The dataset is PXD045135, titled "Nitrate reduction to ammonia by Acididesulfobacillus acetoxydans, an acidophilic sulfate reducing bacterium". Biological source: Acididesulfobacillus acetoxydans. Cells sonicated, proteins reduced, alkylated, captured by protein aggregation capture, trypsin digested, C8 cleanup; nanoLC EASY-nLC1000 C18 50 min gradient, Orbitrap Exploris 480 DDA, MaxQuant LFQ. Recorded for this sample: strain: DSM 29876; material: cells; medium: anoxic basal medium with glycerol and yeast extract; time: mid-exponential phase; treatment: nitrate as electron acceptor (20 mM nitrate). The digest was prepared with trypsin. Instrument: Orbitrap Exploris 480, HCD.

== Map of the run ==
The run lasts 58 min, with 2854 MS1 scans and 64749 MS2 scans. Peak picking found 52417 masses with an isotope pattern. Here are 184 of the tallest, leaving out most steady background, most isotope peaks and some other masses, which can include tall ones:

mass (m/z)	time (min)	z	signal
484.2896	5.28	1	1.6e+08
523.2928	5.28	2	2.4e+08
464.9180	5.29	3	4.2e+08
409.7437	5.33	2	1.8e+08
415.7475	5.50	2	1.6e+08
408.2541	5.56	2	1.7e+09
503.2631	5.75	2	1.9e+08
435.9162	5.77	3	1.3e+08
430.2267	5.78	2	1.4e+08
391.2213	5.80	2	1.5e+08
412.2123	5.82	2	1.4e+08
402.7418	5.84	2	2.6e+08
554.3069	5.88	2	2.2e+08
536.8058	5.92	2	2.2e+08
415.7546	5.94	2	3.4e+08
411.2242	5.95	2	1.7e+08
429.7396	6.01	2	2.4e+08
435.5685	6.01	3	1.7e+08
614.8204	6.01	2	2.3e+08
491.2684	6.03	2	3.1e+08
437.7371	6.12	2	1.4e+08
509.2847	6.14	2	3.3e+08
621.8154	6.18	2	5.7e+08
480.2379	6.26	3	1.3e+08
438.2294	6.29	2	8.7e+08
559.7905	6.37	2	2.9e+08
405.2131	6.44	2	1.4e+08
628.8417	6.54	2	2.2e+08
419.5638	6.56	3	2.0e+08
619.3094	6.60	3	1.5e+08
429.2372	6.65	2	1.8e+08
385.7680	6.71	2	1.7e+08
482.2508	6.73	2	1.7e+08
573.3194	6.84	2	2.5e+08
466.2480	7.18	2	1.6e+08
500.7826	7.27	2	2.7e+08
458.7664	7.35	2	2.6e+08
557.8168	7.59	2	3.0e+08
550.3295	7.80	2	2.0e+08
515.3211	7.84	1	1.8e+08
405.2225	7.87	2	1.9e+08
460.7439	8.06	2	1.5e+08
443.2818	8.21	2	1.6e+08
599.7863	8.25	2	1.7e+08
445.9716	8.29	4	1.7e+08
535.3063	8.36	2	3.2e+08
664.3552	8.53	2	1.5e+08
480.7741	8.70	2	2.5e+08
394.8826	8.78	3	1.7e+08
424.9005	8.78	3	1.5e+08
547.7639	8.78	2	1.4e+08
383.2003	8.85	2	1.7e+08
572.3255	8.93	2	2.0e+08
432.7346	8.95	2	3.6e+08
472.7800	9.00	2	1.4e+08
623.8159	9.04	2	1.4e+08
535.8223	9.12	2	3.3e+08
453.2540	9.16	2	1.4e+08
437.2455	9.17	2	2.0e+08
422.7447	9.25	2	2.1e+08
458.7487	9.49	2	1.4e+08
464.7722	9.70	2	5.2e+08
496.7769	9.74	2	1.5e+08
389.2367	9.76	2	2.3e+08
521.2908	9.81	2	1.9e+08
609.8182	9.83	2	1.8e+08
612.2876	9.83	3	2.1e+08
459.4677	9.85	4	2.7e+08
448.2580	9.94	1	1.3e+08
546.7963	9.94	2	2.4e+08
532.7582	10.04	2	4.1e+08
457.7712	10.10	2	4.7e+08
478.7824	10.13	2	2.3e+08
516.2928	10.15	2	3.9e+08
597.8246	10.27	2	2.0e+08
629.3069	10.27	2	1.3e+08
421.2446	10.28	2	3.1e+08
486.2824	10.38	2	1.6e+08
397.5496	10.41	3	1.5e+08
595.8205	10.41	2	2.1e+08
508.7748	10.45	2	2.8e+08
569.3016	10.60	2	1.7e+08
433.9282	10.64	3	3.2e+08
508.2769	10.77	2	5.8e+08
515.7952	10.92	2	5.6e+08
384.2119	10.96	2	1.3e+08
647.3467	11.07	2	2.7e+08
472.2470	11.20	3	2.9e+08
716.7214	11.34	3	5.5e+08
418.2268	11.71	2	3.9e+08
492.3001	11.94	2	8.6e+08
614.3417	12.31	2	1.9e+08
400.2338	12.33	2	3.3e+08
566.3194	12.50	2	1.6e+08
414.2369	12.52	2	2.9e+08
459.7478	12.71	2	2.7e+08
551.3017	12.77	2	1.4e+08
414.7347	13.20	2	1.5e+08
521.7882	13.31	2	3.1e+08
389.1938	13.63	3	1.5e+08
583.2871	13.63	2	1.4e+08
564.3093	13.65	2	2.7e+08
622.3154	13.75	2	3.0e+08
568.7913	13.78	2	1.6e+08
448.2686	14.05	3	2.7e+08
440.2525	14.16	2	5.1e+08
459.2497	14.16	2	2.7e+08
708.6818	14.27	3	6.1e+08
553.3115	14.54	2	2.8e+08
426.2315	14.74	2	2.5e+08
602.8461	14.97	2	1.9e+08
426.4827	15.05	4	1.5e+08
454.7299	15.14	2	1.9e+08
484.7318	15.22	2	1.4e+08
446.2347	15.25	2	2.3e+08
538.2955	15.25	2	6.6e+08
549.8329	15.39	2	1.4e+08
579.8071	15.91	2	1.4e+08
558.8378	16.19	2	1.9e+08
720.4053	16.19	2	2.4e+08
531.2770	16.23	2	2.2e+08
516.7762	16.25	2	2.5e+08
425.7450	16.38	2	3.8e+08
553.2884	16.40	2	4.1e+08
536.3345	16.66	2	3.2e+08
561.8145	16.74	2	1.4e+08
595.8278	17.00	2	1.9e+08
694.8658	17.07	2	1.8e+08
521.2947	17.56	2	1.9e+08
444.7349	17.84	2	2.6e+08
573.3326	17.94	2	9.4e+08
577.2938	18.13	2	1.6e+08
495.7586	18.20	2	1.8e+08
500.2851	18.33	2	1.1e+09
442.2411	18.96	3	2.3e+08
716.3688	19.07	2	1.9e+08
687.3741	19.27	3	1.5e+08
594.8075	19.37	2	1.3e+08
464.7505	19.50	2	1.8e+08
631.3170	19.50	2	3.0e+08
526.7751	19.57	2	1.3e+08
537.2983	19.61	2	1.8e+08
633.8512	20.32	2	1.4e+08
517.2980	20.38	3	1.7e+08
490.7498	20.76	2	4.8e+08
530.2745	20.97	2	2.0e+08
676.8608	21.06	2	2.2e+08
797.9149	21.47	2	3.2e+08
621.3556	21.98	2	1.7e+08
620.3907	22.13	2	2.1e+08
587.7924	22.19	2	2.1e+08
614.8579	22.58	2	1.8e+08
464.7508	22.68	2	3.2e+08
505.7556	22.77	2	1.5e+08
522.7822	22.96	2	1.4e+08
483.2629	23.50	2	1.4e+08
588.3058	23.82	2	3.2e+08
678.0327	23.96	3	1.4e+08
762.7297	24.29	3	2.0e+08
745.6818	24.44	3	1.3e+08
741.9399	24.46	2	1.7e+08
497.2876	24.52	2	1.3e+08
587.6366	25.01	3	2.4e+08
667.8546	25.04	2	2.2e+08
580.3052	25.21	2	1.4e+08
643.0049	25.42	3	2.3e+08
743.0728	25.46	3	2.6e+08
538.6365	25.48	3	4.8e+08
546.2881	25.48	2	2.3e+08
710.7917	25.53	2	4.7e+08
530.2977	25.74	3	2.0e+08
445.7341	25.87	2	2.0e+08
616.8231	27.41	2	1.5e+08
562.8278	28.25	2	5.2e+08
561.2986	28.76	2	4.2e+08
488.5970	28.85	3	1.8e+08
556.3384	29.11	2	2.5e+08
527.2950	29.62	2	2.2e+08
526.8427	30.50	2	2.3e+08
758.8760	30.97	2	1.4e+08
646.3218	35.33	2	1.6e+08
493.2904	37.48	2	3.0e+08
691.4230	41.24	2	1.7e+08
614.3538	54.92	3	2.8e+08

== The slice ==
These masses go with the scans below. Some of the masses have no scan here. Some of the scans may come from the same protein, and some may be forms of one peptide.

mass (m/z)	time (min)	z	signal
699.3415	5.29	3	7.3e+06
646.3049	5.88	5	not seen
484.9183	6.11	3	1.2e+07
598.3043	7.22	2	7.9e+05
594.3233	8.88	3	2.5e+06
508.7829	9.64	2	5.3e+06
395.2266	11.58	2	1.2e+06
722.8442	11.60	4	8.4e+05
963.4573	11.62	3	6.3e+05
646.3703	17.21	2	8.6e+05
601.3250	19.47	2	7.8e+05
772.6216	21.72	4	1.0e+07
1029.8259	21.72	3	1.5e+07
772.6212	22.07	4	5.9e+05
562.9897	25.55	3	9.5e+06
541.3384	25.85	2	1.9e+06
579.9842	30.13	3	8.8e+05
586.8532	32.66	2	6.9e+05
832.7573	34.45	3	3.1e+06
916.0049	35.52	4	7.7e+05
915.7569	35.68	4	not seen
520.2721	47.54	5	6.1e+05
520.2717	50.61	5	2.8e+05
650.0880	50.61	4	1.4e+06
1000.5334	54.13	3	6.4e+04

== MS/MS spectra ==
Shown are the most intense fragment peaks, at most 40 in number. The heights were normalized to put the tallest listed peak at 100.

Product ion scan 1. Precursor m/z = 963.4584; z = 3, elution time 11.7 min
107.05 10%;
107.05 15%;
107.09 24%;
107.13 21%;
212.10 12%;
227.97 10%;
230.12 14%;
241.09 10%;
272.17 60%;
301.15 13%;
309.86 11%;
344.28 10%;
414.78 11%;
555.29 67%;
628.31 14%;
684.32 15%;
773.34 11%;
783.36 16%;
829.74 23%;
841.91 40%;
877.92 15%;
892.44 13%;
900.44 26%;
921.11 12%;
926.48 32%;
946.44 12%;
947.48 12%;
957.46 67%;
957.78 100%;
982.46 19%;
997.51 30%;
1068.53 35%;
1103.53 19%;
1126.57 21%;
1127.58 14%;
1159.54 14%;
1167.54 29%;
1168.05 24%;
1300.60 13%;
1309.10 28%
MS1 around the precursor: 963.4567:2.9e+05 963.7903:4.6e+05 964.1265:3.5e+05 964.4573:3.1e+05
Explained peaks: y2 at 272.17 | y5 at 555.29 | y6 at 684.32 | b8 at 892.44 | y9 at 926.48 | b19++ at 946.44 | precursor-H2O+++ at 957.46 | precursor-NH3+++ at 957.78 | y10 at 997.51 | y11 at 1126.57 | b24++ at 1167.54 | b27-NH3++ at 1300.60 | b27++ at 1309.10
Candidate peptides:
1) ETGDFSRVKDEAGGGQGAEAGGKEPGEPR, uncertain
Protein: Protein GrpE (grpE, A0A8S0VVF0), if the peptide is right

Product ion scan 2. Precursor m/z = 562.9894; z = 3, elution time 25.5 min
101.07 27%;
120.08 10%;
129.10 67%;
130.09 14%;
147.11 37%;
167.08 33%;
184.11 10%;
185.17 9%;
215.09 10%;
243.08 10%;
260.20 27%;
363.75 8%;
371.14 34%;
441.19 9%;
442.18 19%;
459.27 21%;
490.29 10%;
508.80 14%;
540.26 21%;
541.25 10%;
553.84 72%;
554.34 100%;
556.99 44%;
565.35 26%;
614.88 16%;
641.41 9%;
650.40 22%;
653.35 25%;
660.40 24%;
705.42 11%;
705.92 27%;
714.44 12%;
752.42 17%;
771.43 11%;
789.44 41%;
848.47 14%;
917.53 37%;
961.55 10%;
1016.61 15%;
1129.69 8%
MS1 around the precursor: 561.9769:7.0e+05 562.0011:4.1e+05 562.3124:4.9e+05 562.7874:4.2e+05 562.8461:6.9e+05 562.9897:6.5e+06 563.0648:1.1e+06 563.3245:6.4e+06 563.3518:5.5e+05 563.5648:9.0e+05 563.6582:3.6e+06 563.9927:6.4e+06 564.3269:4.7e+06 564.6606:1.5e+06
Explained peaks: a1 at 101.07 | y1-H2O at 129.10 | y1-NH3 at 130.09 | y1 at 147.11 | b2-NH3 at 243.08 | y2 at 260.20 | b3-NH3 at 371.14 | b4-H2O at 441.19 | b4-NH3 at 442.18 | y8++ at 459.27 | y4 at 490.29 | y9++ at 508.80 | b5-H2O at 540.26 | b5-NH3 at 541.25 | precursor-H2O+++ at 556.99 | y10++ at 565.35 | y11++ at 614.88 | y12++ at 650.40 | b6-H2O at 653.35 | y6 at 660.40 | y13-H2O++ at 705.42 | y13-NH3++ at 705.92 | y13++ at 714.44 | b7-H2O at 752.42 | y7-H2O at 771.43 | y7 at 789.44 | y8 at 917.53 | y9 at 1016.61 | y10 at 1129.69
Candidate peptides:
1) QMQAVLVKEGLTEIK, secure
Protein: Protein GrpE (grpE, A0A8S0VVF0)

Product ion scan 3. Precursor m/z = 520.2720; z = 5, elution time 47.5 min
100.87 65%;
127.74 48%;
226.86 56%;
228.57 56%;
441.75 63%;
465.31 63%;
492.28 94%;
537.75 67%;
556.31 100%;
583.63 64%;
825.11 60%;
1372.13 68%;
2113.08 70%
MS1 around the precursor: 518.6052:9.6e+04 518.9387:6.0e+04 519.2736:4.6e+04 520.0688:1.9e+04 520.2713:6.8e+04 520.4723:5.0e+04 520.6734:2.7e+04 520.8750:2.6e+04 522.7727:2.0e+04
Explained peaks: y7++ at 441.75 | y8++ at 492.28 | b9++ at 537.75 | y9++ at 556.31
Candidate peptides:
1) MTDQDIRDVIEAVQTVVEHSRR, uncertain
Protein: DegT/DnrJ/EryC1/StrS aminotransferase family (DEACI_0248, A0A8S0WDW4), if the peptide is right

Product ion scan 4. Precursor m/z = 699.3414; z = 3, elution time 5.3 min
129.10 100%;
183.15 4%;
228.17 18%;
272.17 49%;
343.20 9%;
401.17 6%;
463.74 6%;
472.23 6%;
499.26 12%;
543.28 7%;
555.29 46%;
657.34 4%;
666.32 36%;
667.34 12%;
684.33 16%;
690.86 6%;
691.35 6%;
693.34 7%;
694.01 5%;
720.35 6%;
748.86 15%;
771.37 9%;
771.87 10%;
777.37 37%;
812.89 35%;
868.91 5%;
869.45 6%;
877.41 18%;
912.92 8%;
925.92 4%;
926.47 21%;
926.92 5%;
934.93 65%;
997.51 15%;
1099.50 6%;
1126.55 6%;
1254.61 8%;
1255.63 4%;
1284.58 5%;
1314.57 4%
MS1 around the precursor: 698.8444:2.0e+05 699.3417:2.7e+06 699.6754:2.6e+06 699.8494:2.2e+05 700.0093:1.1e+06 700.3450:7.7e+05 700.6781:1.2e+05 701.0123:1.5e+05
Explained peaks: b2 at 228.17 | y2 at 272.17 | b3 at 343.20 | y9++ at 463.74 | y10++ at 499.26 | b5 at 543.28 | y5 at 555.29 | y6-H2O at 666.32 | y6 at 684.33 | precursor-H2O+++ at 693.34 | y15++ at 720.35 | y16++ at 748.86 | b17++ at 771.37 | b17++ isotope at 771.87 | y17++ at 777.37 | y18++ at 812.89 | y19-NH3++ at 868.91 | y8 at 869.45 | y19++ at 877.41 | b20++ at 912.92 | y20-H2O++ at 925.92 | y9 at 926.47 | y20++ at 934.93 | y10 at 997.51 | b12 at 1099.50 | y11 at 1126.55 | y13 at 1254.61 | b15 at 1284.58
Candidate peptides:
1) VKDEAGGGQGAEAGGKEPGEPR, secure
Protein: Protein GrpE (grpE, A0A8S0VVF0)

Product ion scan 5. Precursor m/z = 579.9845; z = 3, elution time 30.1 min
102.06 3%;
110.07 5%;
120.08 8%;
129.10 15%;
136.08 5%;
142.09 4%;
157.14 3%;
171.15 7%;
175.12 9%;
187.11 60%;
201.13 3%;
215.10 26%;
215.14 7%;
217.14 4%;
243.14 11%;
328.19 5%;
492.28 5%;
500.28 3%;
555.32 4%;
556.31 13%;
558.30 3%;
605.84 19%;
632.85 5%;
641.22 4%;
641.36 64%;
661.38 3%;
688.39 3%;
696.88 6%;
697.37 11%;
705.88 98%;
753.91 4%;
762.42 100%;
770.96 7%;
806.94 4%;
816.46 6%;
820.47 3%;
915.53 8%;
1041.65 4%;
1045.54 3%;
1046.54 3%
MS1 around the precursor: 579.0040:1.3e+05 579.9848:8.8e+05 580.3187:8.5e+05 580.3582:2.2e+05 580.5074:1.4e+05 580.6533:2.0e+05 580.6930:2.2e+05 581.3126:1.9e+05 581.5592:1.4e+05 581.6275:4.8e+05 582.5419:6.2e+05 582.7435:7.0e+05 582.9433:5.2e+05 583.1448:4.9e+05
Explained peaks: imm E at 102.06 | imm H at 110.07 | y1 at 175.12 | a2 at 187.11 | int TV at 201.13 | b2 at 215.10 | int IE-CO at 215.14 | int IE at 243.14 | b3 at 328.19 | y8++ at 492.28 | y4 at 555.32 | y9++ at 556.31 | y10++ at 605.84 | y11-NH3++ at 632.85 | y11++ at 641.36 | y12-H2O++ at 696.88 | y12-NH3++ at 697.37 | y12++ at 705.88 | y13-NH3++ at 753.91 | y13++ at 762.42
Candidate peptides:
1) DVIEAVQTVVEHSRR, secure
Protein: DegT/DnrJ/EryC1/StrS aminotransferase family (DEACI_0248, A0A8S0WDW4)

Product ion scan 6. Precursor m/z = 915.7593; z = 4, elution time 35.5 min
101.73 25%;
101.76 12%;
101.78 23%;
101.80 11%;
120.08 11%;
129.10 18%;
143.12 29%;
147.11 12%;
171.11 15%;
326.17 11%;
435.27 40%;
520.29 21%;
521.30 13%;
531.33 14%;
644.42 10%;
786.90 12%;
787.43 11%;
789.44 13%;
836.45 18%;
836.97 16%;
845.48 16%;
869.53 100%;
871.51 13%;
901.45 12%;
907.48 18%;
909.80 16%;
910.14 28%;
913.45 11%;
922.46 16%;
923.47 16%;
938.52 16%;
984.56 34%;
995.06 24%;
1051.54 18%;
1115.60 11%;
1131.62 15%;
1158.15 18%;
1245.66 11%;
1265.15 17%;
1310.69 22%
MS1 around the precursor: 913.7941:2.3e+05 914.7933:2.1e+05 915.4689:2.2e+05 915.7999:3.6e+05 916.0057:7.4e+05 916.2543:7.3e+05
Explained peaks: imm F at 120.08 | a2 at 143.12 | b2 at 171.11 | int PLD at 326.17 | y8++ at 435.27 | y5 at 531.33 | y6 at 644.42 | y15++ at 836.45 | y8 at 869.53 | b18++ at 938.52 | y9 at 984.56 | b19++ at 995.06 | y10 at 1131.62 | y11 at 1245.66
Candidate peptides:
1) GIEPDVQVKLPKGENATVLPLDTNFDPQLATALR, uncertain
Protein: C-terminal-processing peptidase S41A (DEACI_0327, A0A8S0X320), if the peptide is right

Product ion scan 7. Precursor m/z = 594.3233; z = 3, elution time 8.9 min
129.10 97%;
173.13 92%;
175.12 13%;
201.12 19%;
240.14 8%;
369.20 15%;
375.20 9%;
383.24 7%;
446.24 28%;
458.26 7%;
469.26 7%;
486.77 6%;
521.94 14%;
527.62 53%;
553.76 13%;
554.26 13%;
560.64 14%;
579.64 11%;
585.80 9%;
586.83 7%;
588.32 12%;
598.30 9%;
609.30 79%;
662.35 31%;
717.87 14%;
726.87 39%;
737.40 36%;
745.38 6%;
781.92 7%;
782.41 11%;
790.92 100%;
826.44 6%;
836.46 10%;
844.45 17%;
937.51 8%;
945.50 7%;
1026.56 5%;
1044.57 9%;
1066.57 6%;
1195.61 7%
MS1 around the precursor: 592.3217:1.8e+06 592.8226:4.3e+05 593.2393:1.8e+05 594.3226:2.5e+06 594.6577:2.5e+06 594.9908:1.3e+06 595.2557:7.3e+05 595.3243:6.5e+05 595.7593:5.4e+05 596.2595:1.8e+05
Explained peaks: a2 at 173.13 | y1 at 175.12 | b2 at 201.12 | y6++ at 369.20 | y3 at 375.20 | y4 at 446.24 | b4 at 458.26 | y8++ at 469.26 | y13+++ at 527.62 | y14+++ at 560.64 | b10++ at 586.83 | precursor-H2O+++ at 588.32 | y10++ at 598.30 | y5 at 609.30 | y11++ at 662.35 | y12-H2O++ at 717.87 | y12++ at 726.87 | y6 at 737.40 | y13-H2O++ at 781.92 | y13-NH3++ at 782.41 | y13++ at 790.92 | b7-H2O at 826.44 | y7 at 836.46 | b7 at 844.45 | y8 at 937.51 | b8 at 945.50 | b9-H2O at 1026.56 | b9 at 1044.57 | y9 at 1066.57 | y10 at 1195.61
Candidate peptides:
1) TVKEKEETVKYAAER, secure
Protein: Protein GrpE (grpE, A0A8S0VVF0)

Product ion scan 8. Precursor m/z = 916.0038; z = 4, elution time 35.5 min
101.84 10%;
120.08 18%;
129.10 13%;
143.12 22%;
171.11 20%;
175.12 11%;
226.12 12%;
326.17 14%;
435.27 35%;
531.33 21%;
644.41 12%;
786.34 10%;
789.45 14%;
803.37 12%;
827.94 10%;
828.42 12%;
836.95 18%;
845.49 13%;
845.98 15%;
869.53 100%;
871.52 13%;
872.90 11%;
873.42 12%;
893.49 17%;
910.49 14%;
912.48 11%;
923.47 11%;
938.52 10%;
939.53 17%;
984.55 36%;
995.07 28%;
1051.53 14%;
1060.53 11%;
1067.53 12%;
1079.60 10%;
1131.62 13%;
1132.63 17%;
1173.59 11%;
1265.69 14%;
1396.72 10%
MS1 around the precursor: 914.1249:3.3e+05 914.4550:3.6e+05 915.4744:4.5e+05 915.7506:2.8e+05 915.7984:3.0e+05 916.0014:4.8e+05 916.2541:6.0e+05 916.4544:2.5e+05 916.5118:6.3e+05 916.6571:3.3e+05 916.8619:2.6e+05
Explained peaks: imm F at 120.08 | a2 at 143.12 | b2 at 171.11 | y1 at 175.12 | int PQ at 226.12 | int PLD at 326.17 | y8++ at 435.27 | y5 at 531.33 | y6 at 644.41 | y15-NH3++ at 827.94 | y8 at 869.53 | b18++ at 938.52 | y9 at 984.55 | b19++ at 995.07 | y10 at 1131.62 | y10 isotope at 1132.63
Candidate peptides:
1) GIEPDVQVKLPKGENATVLPLDTNFDPQLATALR as its M+1 isotope, uncertain
2) GIEPDVQVKLPKGENATVLPLDTN(+0.98)FDPQLATALR, outside chance
The 1 Da shift has two readings: isotope or deamidation.
Protein: C-terminal-processing peptidase S41A (DEACI_0327, A0A8S0X320)

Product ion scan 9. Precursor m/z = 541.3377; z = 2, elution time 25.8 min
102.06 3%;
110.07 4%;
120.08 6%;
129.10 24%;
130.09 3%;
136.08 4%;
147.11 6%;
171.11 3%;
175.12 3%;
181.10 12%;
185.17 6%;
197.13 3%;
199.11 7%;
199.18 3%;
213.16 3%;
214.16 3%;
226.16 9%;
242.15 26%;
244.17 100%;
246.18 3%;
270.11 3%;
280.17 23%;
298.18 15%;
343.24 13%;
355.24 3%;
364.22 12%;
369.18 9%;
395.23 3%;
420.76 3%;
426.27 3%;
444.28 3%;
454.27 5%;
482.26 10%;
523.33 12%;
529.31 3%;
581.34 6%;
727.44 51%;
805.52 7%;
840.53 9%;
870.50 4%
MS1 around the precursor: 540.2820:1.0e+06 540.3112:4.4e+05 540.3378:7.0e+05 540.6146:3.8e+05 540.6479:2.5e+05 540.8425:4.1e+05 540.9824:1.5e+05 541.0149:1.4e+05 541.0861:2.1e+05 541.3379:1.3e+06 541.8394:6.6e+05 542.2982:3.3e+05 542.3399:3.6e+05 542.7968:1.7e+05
Explained peaks: y1-H2O at 129.10 | y1-NH3 at 130.09 | y1 at 147.11 | a3 at 214.16 | b3 at 242.15 | y2 at 246.18 | int PGD at 270.11 | b4 at 355.24 | y7++ at 364.22 | int PGDV at 369.18 | y8++ at 420.76 | int PGDVI at 482.26 | int PGDVIV at 581.34 | y7 at 727.44 | y8 at 840.53
Candidate peptides:
1) AGILPGDVIVK, probable
Protein: C-terminal-processing peptidase S41A (DEACI_0327, A0A8S0X320)

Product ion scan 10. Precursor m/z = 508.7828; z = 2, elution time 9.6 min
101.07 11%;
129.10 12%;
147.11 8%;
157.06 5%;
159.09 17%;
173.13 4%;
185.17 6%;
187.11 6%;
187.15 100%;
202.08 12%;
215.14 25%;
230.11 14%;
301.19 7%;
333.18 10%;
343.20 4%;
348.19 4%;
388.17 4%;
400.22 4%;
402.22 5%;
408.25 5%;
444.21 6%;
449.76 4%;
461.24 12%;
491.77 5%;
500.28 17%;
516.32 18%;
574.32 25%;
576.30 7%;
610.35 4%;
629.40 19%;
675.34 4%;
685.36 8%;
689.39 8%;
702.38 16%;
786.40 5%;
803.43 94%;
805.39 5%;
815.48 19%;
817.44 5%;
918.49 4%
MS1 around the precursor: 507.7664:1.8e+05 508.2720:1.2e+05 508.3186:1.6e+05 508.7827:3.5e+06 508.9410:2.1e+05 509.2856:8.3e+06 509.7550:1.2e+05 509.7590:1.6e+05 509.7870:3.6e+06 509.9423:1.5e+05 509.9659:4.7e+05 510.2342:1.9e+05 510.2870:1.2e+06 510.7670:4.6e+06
Explained peaks: y1-H2O at 129.10 | y1 at 147.11 | imm W at 159.09 | b2 at 202.08 | y3 at 301.19 | b3 at 388.17 | y7++ at 408.25 | y5 at 516.32 | y6 at 629.40 | y7 at 815.48
Candidate peptides:
1) SNWISKGPK, secure
Protein: DegT/DnrJ/EryC1/StrS aminotransferase family (DEACI_0248, A0A8S0WDW4)
Likely co-fragmented peptide: VTQLEVSGGK (2+, m/z 509.29): y4 at 348.19 | y6 at 576.30 | y7 at 689.39 | y8 at 817.44 | y9 at 918.49

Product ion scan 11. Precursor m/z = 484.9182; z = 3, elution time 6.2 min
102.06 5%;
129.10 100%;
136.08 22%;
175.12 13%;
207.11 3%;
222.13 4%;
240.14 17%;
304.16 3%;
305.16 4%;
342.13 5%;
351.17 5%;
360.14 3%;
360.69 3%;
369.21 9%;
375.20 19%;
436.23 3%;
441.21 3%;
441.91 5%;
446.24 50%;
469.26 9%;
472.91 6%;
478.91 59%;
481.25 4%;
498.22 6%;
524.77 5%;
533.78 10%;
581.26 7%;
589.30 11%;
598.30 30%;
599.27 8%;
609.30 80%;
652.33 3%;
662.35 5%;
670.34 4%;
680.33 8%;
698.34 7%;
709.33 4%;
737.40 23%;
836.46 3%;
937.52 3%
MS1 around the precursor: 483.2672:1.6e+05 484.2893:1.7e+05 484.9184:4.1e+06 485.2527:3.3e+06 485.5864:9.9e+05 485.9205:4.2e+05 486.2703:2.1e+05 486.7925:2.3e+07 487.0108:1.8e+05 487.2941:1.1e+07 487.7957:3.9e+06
Compared with scan 7, the neutral mass is about 328.22 Da lighter. Recurring here: that scan's y4, y5, y6, y6++, y7, y8, y8++ and y10++.
Explained peaks: a1 at 102.06 | imm Y at 136.08 | y1 at 175.12 | b2-H2O at 240.14 | y2 at 304.16 | y5++ at 305.16 | int EET-H2O at 342.13 | int EET at 360.14 | y6-NH3++ at 360.69 | y6++ at 369.21 | y3 at 375.20 | y11+++ at 441.91 | y4 at 446.24 | y8++ at 469.26 | precursor-H2O+++ at 478.91 | b4-H2O at 498.22 | y9-H2O++ at 524.77 | y9++ at 533.78 | y10-H2O++ at 589.30 | y10++ at 598.30 | b5-H2O at 599.27 | y5 at 609.30 | b6-H2O at 698.34 | y6 at 737.40 | y7 at 836.46 | y8 at 937.52
Candidate peptides:
1) EKEETVKYAAER, secure
Protein: Protein GrpE (grpE, A0A8S0VVF0)

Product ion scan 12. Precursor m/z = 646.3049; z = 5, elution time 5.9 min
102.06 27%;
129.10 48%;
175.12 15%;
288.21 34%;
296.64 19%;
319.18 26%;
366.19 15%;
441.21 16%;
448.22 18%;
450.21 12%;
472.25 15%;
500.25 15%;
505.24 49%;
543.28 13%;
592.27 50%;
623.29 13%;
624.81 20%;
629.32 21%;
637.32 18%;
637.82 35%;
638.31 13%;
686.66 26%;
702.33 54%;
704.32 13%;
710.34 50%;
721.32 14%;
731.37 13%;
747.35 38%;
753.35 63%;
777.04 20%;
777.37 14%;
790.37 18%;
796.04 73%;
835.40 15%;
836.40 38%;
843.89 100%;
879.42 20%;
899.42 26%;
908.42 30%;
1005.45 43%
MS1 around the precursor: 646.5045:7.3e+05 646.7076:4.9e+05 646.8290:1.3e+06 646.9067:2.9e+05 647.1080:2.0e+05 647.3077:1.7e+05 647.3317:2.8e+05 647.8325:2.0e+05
Explained peaks: imm E at 102.06 | y1 at 175.12 | y6++ at 296.64 | y3 at 319.18 | b10-H2O++ at 441.21 | y4 at 448.22 | b10++ at 450.21 | b4 at 472.25 | y5 at 505.24 | b5 at 543.28 | y6 at 592.27 | y20+++ at 686.66 | y13++ at 702.33 | y21+++ at 710.34 | y7 at 721.32 | y22+++ at 753.35 | y23+++ at 777.04 | y24+++ at 796.04 | b26+++ at 836.40 | y16++ at 843.89 | b27+++ at 879.42 | b10 at 899.42 | y17++ at 908.42
Candidate peptides:
1) VKDEAGGGQGAEAGGKEPGEPRQTAEESGESGR, secure
Protein: Protein GrpE (grpE, A0A8S0VVF0)

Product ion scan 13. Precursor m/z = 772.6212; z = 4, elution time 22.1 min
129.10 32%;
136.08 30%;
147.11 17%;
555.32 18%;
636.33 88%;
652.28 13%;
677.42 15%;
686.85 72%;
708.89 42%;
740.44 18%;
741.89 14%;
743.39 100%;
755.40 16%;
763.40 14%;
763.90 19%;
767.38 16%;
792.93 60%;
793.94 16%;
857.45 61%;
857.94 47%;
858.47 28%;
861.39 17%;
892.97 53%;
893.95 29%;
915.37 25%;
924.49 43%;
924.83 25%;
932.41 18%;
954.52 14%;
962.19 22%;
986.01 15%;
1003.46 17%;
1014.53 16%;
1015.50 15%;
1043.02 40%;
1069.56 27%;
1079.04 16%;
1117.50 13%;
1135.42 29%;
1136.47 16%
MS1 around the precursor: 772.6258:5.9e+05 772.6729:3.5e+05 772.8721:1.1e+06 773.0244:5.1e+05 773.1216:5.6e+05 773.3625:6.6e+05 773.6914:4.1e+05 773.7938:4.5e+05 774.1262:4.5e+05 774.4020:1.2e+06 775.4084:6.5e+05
Explained peaks: y11++ at 636.33 | b15++ at 652.28 | y12++ at 686.85 | y13++ at 743.39 | y14++ at 792.93 | y15++ at 857.45 | y16++ at 892.97 | b10-NH3 at 915.37 | b10 at 932.41 | y18++ at 986.01 | y20++ at 1043.02 | b13 at 1117.50
Candidate peptides:
1) SKESADGGEAAGGGEAEVLTPEEQLSRAEGR, probable
Protein: Protein GrpE (grpE, A0A8S0VVF0)

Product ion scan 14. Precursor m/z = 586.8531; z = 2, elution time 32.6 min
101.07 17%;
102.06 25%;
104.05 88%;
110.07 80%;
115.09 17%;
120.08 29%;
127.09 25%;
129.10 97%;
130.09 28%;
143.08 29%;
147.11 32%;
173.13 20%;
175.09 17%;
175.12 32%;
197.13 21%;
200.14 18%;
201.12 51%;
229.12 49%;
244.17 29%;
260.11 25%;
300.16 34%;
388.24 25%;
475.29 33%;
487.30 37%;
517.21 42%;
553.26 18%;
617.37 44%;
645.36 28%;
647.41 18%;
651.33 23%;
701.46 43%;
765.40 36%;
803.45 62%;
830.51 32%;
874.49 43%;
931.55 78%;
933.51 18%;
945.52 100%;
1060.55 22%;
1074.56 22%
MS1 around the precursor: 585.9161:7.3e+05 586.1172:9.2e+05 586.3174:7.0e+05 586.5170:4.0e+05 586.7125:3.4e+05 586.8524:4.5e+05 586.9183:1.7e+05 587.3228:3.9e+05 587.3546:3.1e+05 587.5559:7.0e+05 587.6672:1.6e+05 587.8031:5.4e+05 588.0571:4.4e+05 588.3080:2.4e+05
Explained peaks: imm E at 102.06 | a2 at 115.09 | y1-H2O at 129.10 | y1-NH3 at 130.09 | b2 at 143.08 | y1 at 147.11 | y5 at 475.29 | y7 at 701.46 | y8 at 830.51 | y9 at 931.55
Candidate peptides:
1) AAVTEIISALGK, secure
Protein: Replication restart protein PriA (priA, A0A8S0VY91)
Likely co-fragmented peptide: VEAAWSELLR (2+, m/z 587.32): y1 at 175.12 | b2 at 229.12 | b3 at 300.16 | y5 at 617.37 | y6 at 803.45 | y8 at 945.52 | y9 at 1074.56

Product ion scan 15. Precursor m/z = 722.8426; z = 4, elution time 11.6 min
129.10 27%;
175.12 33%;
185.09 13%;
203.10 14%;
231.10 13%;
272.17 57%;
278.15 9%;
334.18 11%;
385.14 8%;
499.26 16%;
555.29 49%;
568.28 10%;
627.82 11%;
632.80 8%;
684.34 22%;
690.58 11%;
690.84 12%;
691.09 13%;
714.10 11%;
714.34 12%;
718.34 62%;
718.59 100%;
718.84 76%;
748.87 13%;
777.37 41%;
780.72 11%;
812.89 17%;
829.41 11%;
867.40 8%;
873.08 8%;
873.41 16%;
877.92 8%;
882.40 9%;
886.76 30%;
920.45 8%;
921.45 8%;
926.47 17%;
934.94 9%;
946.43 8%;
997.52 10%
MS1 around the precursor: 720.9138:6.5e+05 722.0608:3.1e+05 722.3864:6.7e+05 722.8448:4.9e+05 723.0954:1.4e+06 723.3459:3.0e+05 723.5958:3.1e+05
Against scan 4, the neutral mass is about 792.34 Da heavier. Shared peaks include that scan's y6, y9, y10, y10++, y16++, y17++, y18++ and y20++.
Explained peaks: y1 at 175.12 | a2 at 203.10 | b2 at 231.10 | y2 at 272.17 | y5++ at 278.15 | b4-H2O at 385.14 | y10++ at 499.26 | y5 at 555.29 | b10++ at 568.28 | y13++ at 627.82 | b11++ at 632.80 | y6 at 684.34 | y28++++ at 690.58 | y28++++ isotope at 690.84 | y28++++ 2nd isotope at 691.09 | precursor-H2O++++ at 718.34 | precursor-NH3++++ at 718.59 | precursor-NH3++++ isotope at 718.84 | y16++ at 748.87 | y17++ at 777.37 | y18++ at 812.89 | y25+++ at 829.41 | b27+++ at 873.08 | b18-NH3++ at 873.41 | y27+++ at 886.76 | y28+++ at 920.45 | y9 at 926.47 | y20++ at 934.94 | b19++ at 946.43 | y10 at 997.52
Candidate peptides:
1) ETGDFSRVKDEAGGGQGAEAGGKEPGEPR, secure
Protein: Protein GrpE (grpE, A0A8S0VVF0)

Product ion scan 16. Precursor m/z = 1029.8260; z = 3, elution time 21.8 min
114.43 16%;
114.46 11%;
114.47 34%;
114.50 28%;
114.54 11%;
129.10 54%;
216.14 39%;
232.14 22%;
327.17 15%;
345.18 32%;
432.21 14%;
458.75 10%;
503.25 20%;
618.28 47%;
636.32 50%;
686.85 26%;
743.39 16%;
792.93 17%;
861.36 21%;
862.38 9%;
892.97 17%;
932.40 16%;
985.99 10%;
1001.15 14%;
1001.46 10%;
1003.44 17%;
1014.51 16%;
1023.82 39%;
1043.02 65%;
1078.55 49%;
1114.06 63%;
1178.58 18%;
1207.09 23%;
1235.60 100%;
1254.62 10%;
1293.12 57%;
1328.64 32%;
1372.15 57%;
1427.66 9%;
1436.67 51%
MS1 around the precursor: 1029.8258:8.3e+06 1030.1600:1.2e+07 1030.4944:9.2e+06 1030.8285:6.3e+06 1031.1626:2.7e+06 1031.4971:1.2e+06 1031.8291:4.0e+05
The same neutral mass as scan 13, at another charge and at about the same time. Recurring here: scan 13's b10, y11++, y12++, y13++, y14++, y16++, y18++ and y20++.
Explained peaks: b2 at 216.14 | y2 at 232.14 | b3-H2O at 327.17 | b3 at 345.18 | b4 at 432.21 | y8++ at 458.75 | b5 at 503.25 | b6 at 618.28 | y11++ at 636.32 | y12++ at 686.85 | y13++ at 743.39 | y14++ at 792.93 | b9 at 861.36 | y16++ at 892.97 | b10 at 932.40 | y18++ at 985.99 | b11 at 1003.44 | y19++ at 1014.51 | precursor-H2O+++ at 1023.82 | y20++ at 1043.02 | y21++ at 1078.55 | y22++ at 1114.06 | y23++ at 1178.58 | y24++ at 1207.09 | y25++ at 1235.60 | y11-NH3 at 1254.62 | y26++ at 1293.12 | b27++ at 1328.64 | y28++ at 1372.15 | y29-H2O++ at 1427.66 | y29++ at 1436.67
Candidate peptides:
1) SKESADGGEAAGGGEAEVLTPEEQLSRAEGR, secure
Protein: Protein GrpE (grpE, A0A8S0VVF0)

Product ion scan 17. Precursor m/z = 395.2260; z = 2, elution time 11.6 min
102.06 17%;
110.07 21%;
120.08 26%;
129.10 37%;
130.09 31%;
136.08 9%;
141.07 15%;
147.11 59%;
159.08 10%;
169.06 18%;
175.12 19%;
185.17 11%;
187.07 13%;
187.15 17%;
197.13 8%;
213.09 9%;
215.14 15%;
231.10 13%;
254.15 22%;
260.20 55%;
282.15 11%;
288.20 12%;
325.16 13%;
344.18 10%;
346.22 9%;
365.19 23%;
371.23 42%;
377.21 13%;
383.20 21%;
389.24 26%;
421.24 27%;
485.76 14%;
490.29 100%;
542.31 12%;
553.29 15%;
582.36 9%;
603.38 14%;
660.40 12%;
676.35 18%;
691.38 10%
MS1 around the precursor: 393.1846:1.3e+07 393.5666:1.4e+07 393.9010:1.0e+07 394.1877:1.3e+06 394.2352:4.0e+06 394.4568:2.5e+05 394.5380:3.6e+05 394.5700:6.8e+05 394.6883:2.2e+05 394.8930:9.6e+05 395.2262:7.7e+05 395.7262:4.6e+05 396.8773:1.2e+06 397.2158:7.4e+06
Compared with scan 2, the neutral mass is about 897.51 Da lighter. The peaks in common include scan 2's y1, y2, y4 and y6.
Explained peaks: a1 at 102.06 | y1-H2O at 129.10 | y1-NH3 at 130.09 | y1 at 147.11 | a2 at 159.08 | b2-H2O at 169.06 | b2 at 187.07 | int LT-CO at 187.15 | int LT-H2O at 197.13 | int TE-H2O at 213.09 | int LT at 215.14 | int TE at 231.10 | y2 at 260.20 | b3-H2O at 282.15 | int LTE at 344.18 | y3-H2O at 371.23 | b4-H2O at 383.20 | y3 at 389.24 | y4 at 490.29 | y5 at 603.38 | y6 at 660.40
Candidate peptides:
1) EGLTEIK, secure
Protein: Protein GrpE (grpE, A0A8S0VVF0)

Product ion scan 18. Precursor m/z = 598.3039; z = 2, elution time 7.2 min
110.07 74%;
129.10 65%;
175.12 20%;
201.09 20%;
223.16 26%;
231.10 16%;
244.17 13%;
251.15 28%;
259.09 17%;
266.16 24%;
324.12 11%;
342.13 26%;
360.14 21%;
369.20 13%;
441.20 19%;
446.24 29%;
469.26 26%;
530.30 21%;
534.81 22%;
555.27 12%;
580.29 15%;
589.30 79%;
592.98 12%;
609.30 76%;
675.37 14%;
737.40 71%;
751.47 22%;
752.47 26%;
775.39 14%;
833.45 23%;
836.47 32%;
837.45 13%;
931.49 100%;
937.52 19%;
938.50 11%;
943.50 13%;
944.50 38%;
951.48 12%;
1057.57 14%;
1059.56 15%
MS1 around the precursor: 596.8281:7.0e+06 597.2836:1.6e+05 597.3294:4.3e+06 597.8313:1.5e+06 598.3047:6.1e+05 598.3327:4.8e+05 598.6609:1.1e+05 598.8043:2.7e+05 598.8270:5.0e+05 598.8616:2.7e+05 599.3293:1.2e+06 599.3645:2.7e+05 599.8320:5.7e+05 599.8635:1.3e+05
Against scan 11, the neutral mass is about 257.14 Da lighter. Shared peaks include scan 11's y1, y4, y5, y6, y6++, y7 and y8++.
Explained peaks: y1 at 175.12 | int AE at 201.09 | a2 at 231.10 | b2 at 259.09 | b3-H2O at 342.13 | b3 at 360.14 | y6++ at 369.20 | b4-H2O at 441.20 | y4 at 446.24 | y8++ at 469.26 | precursor-H2O++ at 589.30 | y5 at 609.30 | y6 at 737.40 | y7 at 836.47
Candidate peptides:
1) EETVKYAAER, secure
Protein: Protein GrpE (grpE, A0A8S0VVF0)

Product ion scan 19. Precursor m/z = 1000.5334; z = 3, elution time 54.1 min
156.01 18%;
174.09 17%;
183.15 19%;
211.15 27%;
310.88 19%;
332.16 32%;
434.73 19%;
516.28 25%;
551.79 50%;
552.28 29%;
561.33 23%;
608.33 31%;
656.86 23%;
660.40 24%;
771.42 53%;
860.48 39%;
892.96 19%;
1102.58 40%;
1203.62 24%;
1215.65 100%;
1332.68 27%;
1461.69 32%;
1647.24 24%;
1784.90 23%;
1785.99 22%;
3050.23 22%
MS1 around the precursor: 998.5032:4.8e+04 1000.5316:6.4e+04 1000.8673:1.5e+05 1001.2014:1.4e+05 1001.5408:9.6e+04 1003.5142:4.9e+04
Explained peaks: int LP-CO at 183.15 | int LP at 211.15 | int PYA at 332.16 | b7++ at 434.73 | b8++ at 516.28 | b9++ at 551.79 | y5 at 561.33 | b10++ at 608.33 | b11++ at 656.86 | y6 at 660.40 | b6 at 771.42 | y8 at 860.48 | y16++ at 892.96 | b9 at 1102.58 | y11 at 1203.62 | b10 at 1215.65 | y12 at 1332.68 | y13 at 1461.69 | y16 at 1784.90
Candidate peptides:
1) PRQEFLPYALPLIEEDDIAEVVDSLK, probable
Protein: DegT/DnrJ/EryC1/StrS aminotransferase family (DEACI_0248, A0A8S0WDW4)

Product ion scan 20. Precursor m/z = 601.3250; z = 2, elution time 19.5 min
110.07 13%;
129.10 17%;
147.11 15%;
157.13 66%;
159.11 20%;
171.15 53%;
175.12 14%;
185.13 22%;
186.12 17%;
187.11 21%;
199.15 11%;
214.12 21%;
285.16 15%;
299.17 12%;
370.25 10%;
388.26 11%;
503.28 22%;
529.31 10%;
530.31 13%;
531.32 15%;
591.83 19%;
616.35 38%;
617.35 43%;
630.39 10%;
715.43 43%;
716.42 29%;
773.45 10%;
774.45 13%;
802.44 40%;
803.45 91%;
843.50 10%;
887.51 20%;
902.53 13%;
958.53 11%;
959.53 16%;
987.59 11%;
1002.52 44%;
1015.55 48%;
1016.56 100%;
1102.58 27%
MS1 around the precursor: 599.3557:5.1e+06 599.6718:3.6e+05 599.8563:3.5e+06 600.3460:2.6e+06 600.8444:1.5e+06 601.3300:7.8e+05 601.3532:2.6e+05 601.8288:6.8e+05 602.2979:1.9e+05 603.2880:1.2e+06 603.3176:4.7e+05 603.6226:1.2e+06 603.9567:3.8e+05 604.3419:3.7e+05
Explained peaks: y1-H2O at 129.10 | y1 at 147.11 | a2 at 159.11 | b2 at 187.11 | y4-H2O at 370.25 | y4 at 388.26 | y5 at 503.28 | y7 at 715.43 | y8 at 843.50 | y9 at 958.53 | y10 at 1015.55 | y11 at 1102.58
Candidate peptides:
1) VSGDQLVDGAIK, probable
Protein: C-terminal-processing peptidase S41A (DEACI_0327, A0A8S0X320)
Likely co-fragmented peptide: AIGGVSVSGPSIR (2+, m/z 600.34): y1 at 175.12 | b2 at 185.13 | b4 at 299.17 | y5 at 529.31 | y6 at 616.35 | y8 at 802.44

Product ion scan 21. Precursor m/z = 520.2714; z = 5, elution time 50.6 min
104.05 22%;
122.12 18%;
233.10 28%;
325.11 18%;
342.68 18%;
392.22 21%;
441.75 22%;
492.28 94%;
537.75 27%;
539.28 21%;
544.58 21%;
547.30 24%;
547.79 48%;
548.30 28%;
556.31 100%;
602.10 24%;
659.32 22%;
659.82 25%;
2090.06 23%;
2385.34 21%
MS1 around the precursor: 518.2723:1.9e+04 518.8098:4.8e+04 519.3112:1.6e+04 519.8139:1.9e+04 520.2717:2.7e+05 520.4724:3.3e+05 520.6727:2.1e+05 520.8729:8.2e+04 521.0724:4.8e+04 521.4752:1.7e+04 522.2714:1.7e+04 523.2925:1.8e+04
Explained peaks: imm M at 104.05 | b2 at 233.10 | y6++ at 392.22 | y7++ at 441.75 | y8++ at 492.28 | b9++ at 537.75 | y9-H2O++ at 547.30 | y9-NH3++ at 547.79 | y9++ at 556.31
Candidate peptides:
1) MTDQDIRDVIEAVQTVVEHSRR, probable
Protein: DegT/DnrJ/EryC1/StrS aminotransferase family (DEACI_0248, A0A8S0WDW4)

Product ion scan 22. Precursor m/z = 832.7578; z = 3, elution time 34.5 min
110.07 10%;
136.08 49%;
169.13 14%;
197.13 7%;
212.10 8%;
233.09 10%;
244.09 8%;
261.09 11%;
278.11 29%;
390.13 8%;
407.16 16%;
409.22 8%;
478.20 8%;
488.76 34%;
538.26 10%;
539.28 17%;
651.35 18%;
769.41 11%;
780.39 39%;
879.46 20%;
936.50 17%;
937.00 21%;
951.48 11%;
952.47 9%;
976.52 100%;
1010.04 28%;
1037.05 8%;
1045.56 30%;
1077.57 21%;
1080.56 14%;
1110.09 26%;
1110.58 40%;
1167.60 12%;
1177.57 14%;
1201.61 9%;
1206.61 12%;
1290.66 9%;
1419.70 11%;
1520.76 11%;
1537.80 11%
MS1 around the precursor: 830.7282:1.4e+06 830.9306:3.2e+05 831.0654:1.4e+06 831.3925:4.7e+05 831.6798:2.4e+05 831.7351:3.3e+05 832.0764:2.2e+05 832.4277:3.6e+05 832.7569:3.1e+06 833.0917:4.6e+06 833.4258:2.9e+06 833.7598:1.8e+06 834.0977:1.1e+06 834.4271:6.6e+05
Explained peaks: imm Y at 136.08 | int PV-CO at 169.13 | int PV at 197.13 | int NE at 244.09 | b2-NH3 at 261.09 | b2 at 278.11 | b3-NH3 at 390.13 | b3 at 407.16 | y3 at 409.22 | b4 at 478.20 | y8++ at 488.76 | y4 at 538.26 | y9++ at 539.28 | y5 at 651.35 | y6 at 780.39 | y7 at 879.46 | y16++ at 936.50 | y16++ isotope at 937.00 | b8 at 951.48 | y8 at 976.52 | y17++ at 1010.04 | y18-NH3++ at 1037.05 | y18++ at 1045.56 | y9 at 1077.57 | y19++ at 1110.09 | b10 at 1177.57 | y10 at 1206.61 | b11 at 1290.66 | b12 at 1419.70 | b13 at 1520.76
Candidate peptides:
1) YNEAFGRLPELETPVELEYAR, secure
Protein: DegT/DnrJ/EryC1/StrS aminotransferase family (DEACI_0248, A0A8S0WDW4)

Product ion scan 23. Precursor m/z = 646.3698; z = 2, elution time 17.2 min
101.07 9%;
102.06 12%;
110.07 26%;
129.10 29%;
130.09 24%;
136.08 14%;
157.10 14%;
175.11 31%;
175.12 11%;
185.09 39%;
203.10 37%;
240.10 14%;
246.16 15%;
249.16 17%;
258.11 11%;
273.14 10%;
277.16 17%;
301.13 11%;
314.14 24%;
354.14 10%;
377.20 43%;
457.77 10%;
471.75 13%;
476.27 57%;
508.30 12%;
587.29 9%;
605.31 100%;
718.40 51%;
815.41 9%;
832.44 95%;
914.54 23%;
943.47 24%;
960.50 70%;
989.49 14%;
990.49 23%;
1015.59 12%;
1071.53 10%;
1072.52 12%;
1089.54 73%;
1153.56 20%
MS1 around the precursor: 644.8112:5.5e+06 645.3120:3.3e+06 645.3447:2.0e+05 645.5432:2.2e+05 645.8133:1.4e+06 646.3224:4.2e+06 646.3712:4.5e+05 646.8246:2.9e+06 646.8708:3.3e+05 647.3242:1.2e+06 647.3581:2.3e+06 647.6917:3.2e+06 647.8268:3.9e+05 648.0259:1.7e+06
Explained peaks: y1-H2O at 129.10 | y1-NH3 at 130.09 | imm Y at 136.08 | a2 at 249.16 | b2 at 277.16 | y8++ at 457.77 | y9++ at 508.30 | y8 at 914.54 | y9 at 1015.59
Candidate peptides:
1) YLTPDKISINK, uncertain
Protein: C-terminal-processing peptidase S41A (DEACI_0327, A0A8S0X320), if the peptide is right
Likely co-fragmented peptide: TTEQNLEVMAR (2+, m/z 646.32): b2 at 203.10 | y2 at 246.16 | y3 at 377.20 | y4 at 476.27 | y5 at 605.31 | y6 at 718.40 | y7 at 832.44 | y8 at 960.50 | y9 at 1089.54

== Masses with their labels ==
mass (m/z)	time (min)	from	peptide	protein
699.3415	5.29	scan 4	VKDEAGGGQGAEAGGKEPGEPR	grpE
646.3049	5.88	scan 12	VKDEAGGGQGAEAGGKEPGEPRQTAEESGESGR	grpE
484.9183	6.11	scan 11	EKEETVKYAAER	grpE
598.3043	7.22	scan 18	EETVKYAAER	grpE
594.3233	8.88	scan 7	TVKEKEETVKYAAER	grpE
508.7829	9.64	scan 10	SNWISKGPK	DegT/DnrJ/EryC1/StrS aminotransferase family (A0A8S0WDW4)
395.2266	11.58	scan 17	EGLTEIK	grpE
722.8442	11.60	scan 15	ETGDFSRVKDEAGGGQGAEAGGKEPGEPR	grpE
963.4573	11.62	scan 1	ETGDFSRVKDEAGGGQGAEAGGKEPGEPR (uncertain)	grpE, if the peptide is right
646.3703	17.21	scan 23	YLTPDKISINK (uncertain)	C-terminal-processing peptidase S41A (A0A8S0X320), if the peptide is right
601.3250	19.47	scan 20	VSGDQLVDGAIK	C-terminal-processing peptidase S41A (A0A8S0X320)
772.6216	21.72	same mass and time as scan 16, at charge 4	SKESADGGEAAGGGEAEVLTPEEQLSRAEGR	grpE
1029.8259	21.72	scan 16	SKESADGGEAAGGGEAEVLTPEEQLSRAEGR	grpE
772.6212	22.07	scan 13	SKESADGGEAAGGGEAEVLTPEEQLSRAEGR	grpE
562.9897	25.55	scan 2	QMQAVLVKEGLTEIK	grpE
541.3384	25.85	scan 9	AGILPGDVIVK	C-terminal-processing peptidase S41A (A0A8S0X320)
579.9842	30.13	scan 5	DVIEAVQTVVEHSRR	DegT/DnrJ/EryC1/StrS aminotransferase family (A0A8S0WDW4)
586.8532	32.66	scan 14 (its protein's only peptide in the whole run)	AAVTEIISALGK	priA (rests on one peptide)
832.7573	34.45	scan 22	YNEAFGRLPELETPVELEYAR	DegT/DnrJ/EryC1/StrS aminotransferase family (A0A8S0WDW4)
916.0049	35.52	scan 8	GIEPDVQVKLPKGENATVLPLDTNFDPQLATALR as its M+1 isotope (uncertain)	C-terminal-processing peptidase S41A (A0A8S0X320)
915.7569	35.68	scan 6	GIEPDVQVKLPKGENATVLPLDTNFDPQLATALR (uncertain)	C-terminal-processing peptidase S41A (A0A8S0X320), if the peptide is right
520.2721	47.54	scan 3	MTDQDIRDVIEAVQTVVEHSRR (uncertain)	DegT/DnrJ/EryC1/StrS aminotransferase family (A0A8S0WDW4), if the peptide is right
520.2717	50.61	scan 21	MTDQDIRDVIEAVQTVVEHSRR	DegT/DnrJ/EryC1/StrS aminotransferase family (A0A8S0WDW4)
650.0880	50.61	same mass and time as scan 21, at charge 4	MTDQDIRDVIEAVQTVVEHSRR	DegT/DnrJ/EryC1/StrS aminotransferase family (A0A8S0WDW4)
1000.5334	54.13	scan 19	PRQEFLPYALPLIEEDDIAEVVDSLK	DegT/DnrJ/EryC1/StrS aminotransferase family (A0A8S0WDW4)

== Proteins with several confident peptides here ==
- Scans 2, 4, 7, 11, 12, 13, 15, 16, 17 and 18: 9 peptides of Protein GrpE (grpE, A0A8S0VVF0). These scans cover residues 32-71, 91-121, 143-157 and 195-209 of its 260 residues. Scan 1 may belong here too.
- Scans 5, 10, 19, 21 and 22: 5 peptides of DegT/DnrJ/EryC1/StrS aminotransferase family (DEACI_0248, A0A8S0WDW4). These scans cover residues 2-36, 270-290 and 366-387 of its 387 residues. Scan 3 may belong here too.
- Scans 8, 9 and 20: 3 peptides of C-terminal-processing peptidase S41A (DEACI_0327, A0A8S0X320). These scans cover residues 57-68, 127-137 and 353-386 of its 394 residues. Scans 6 and 23 may belong here too.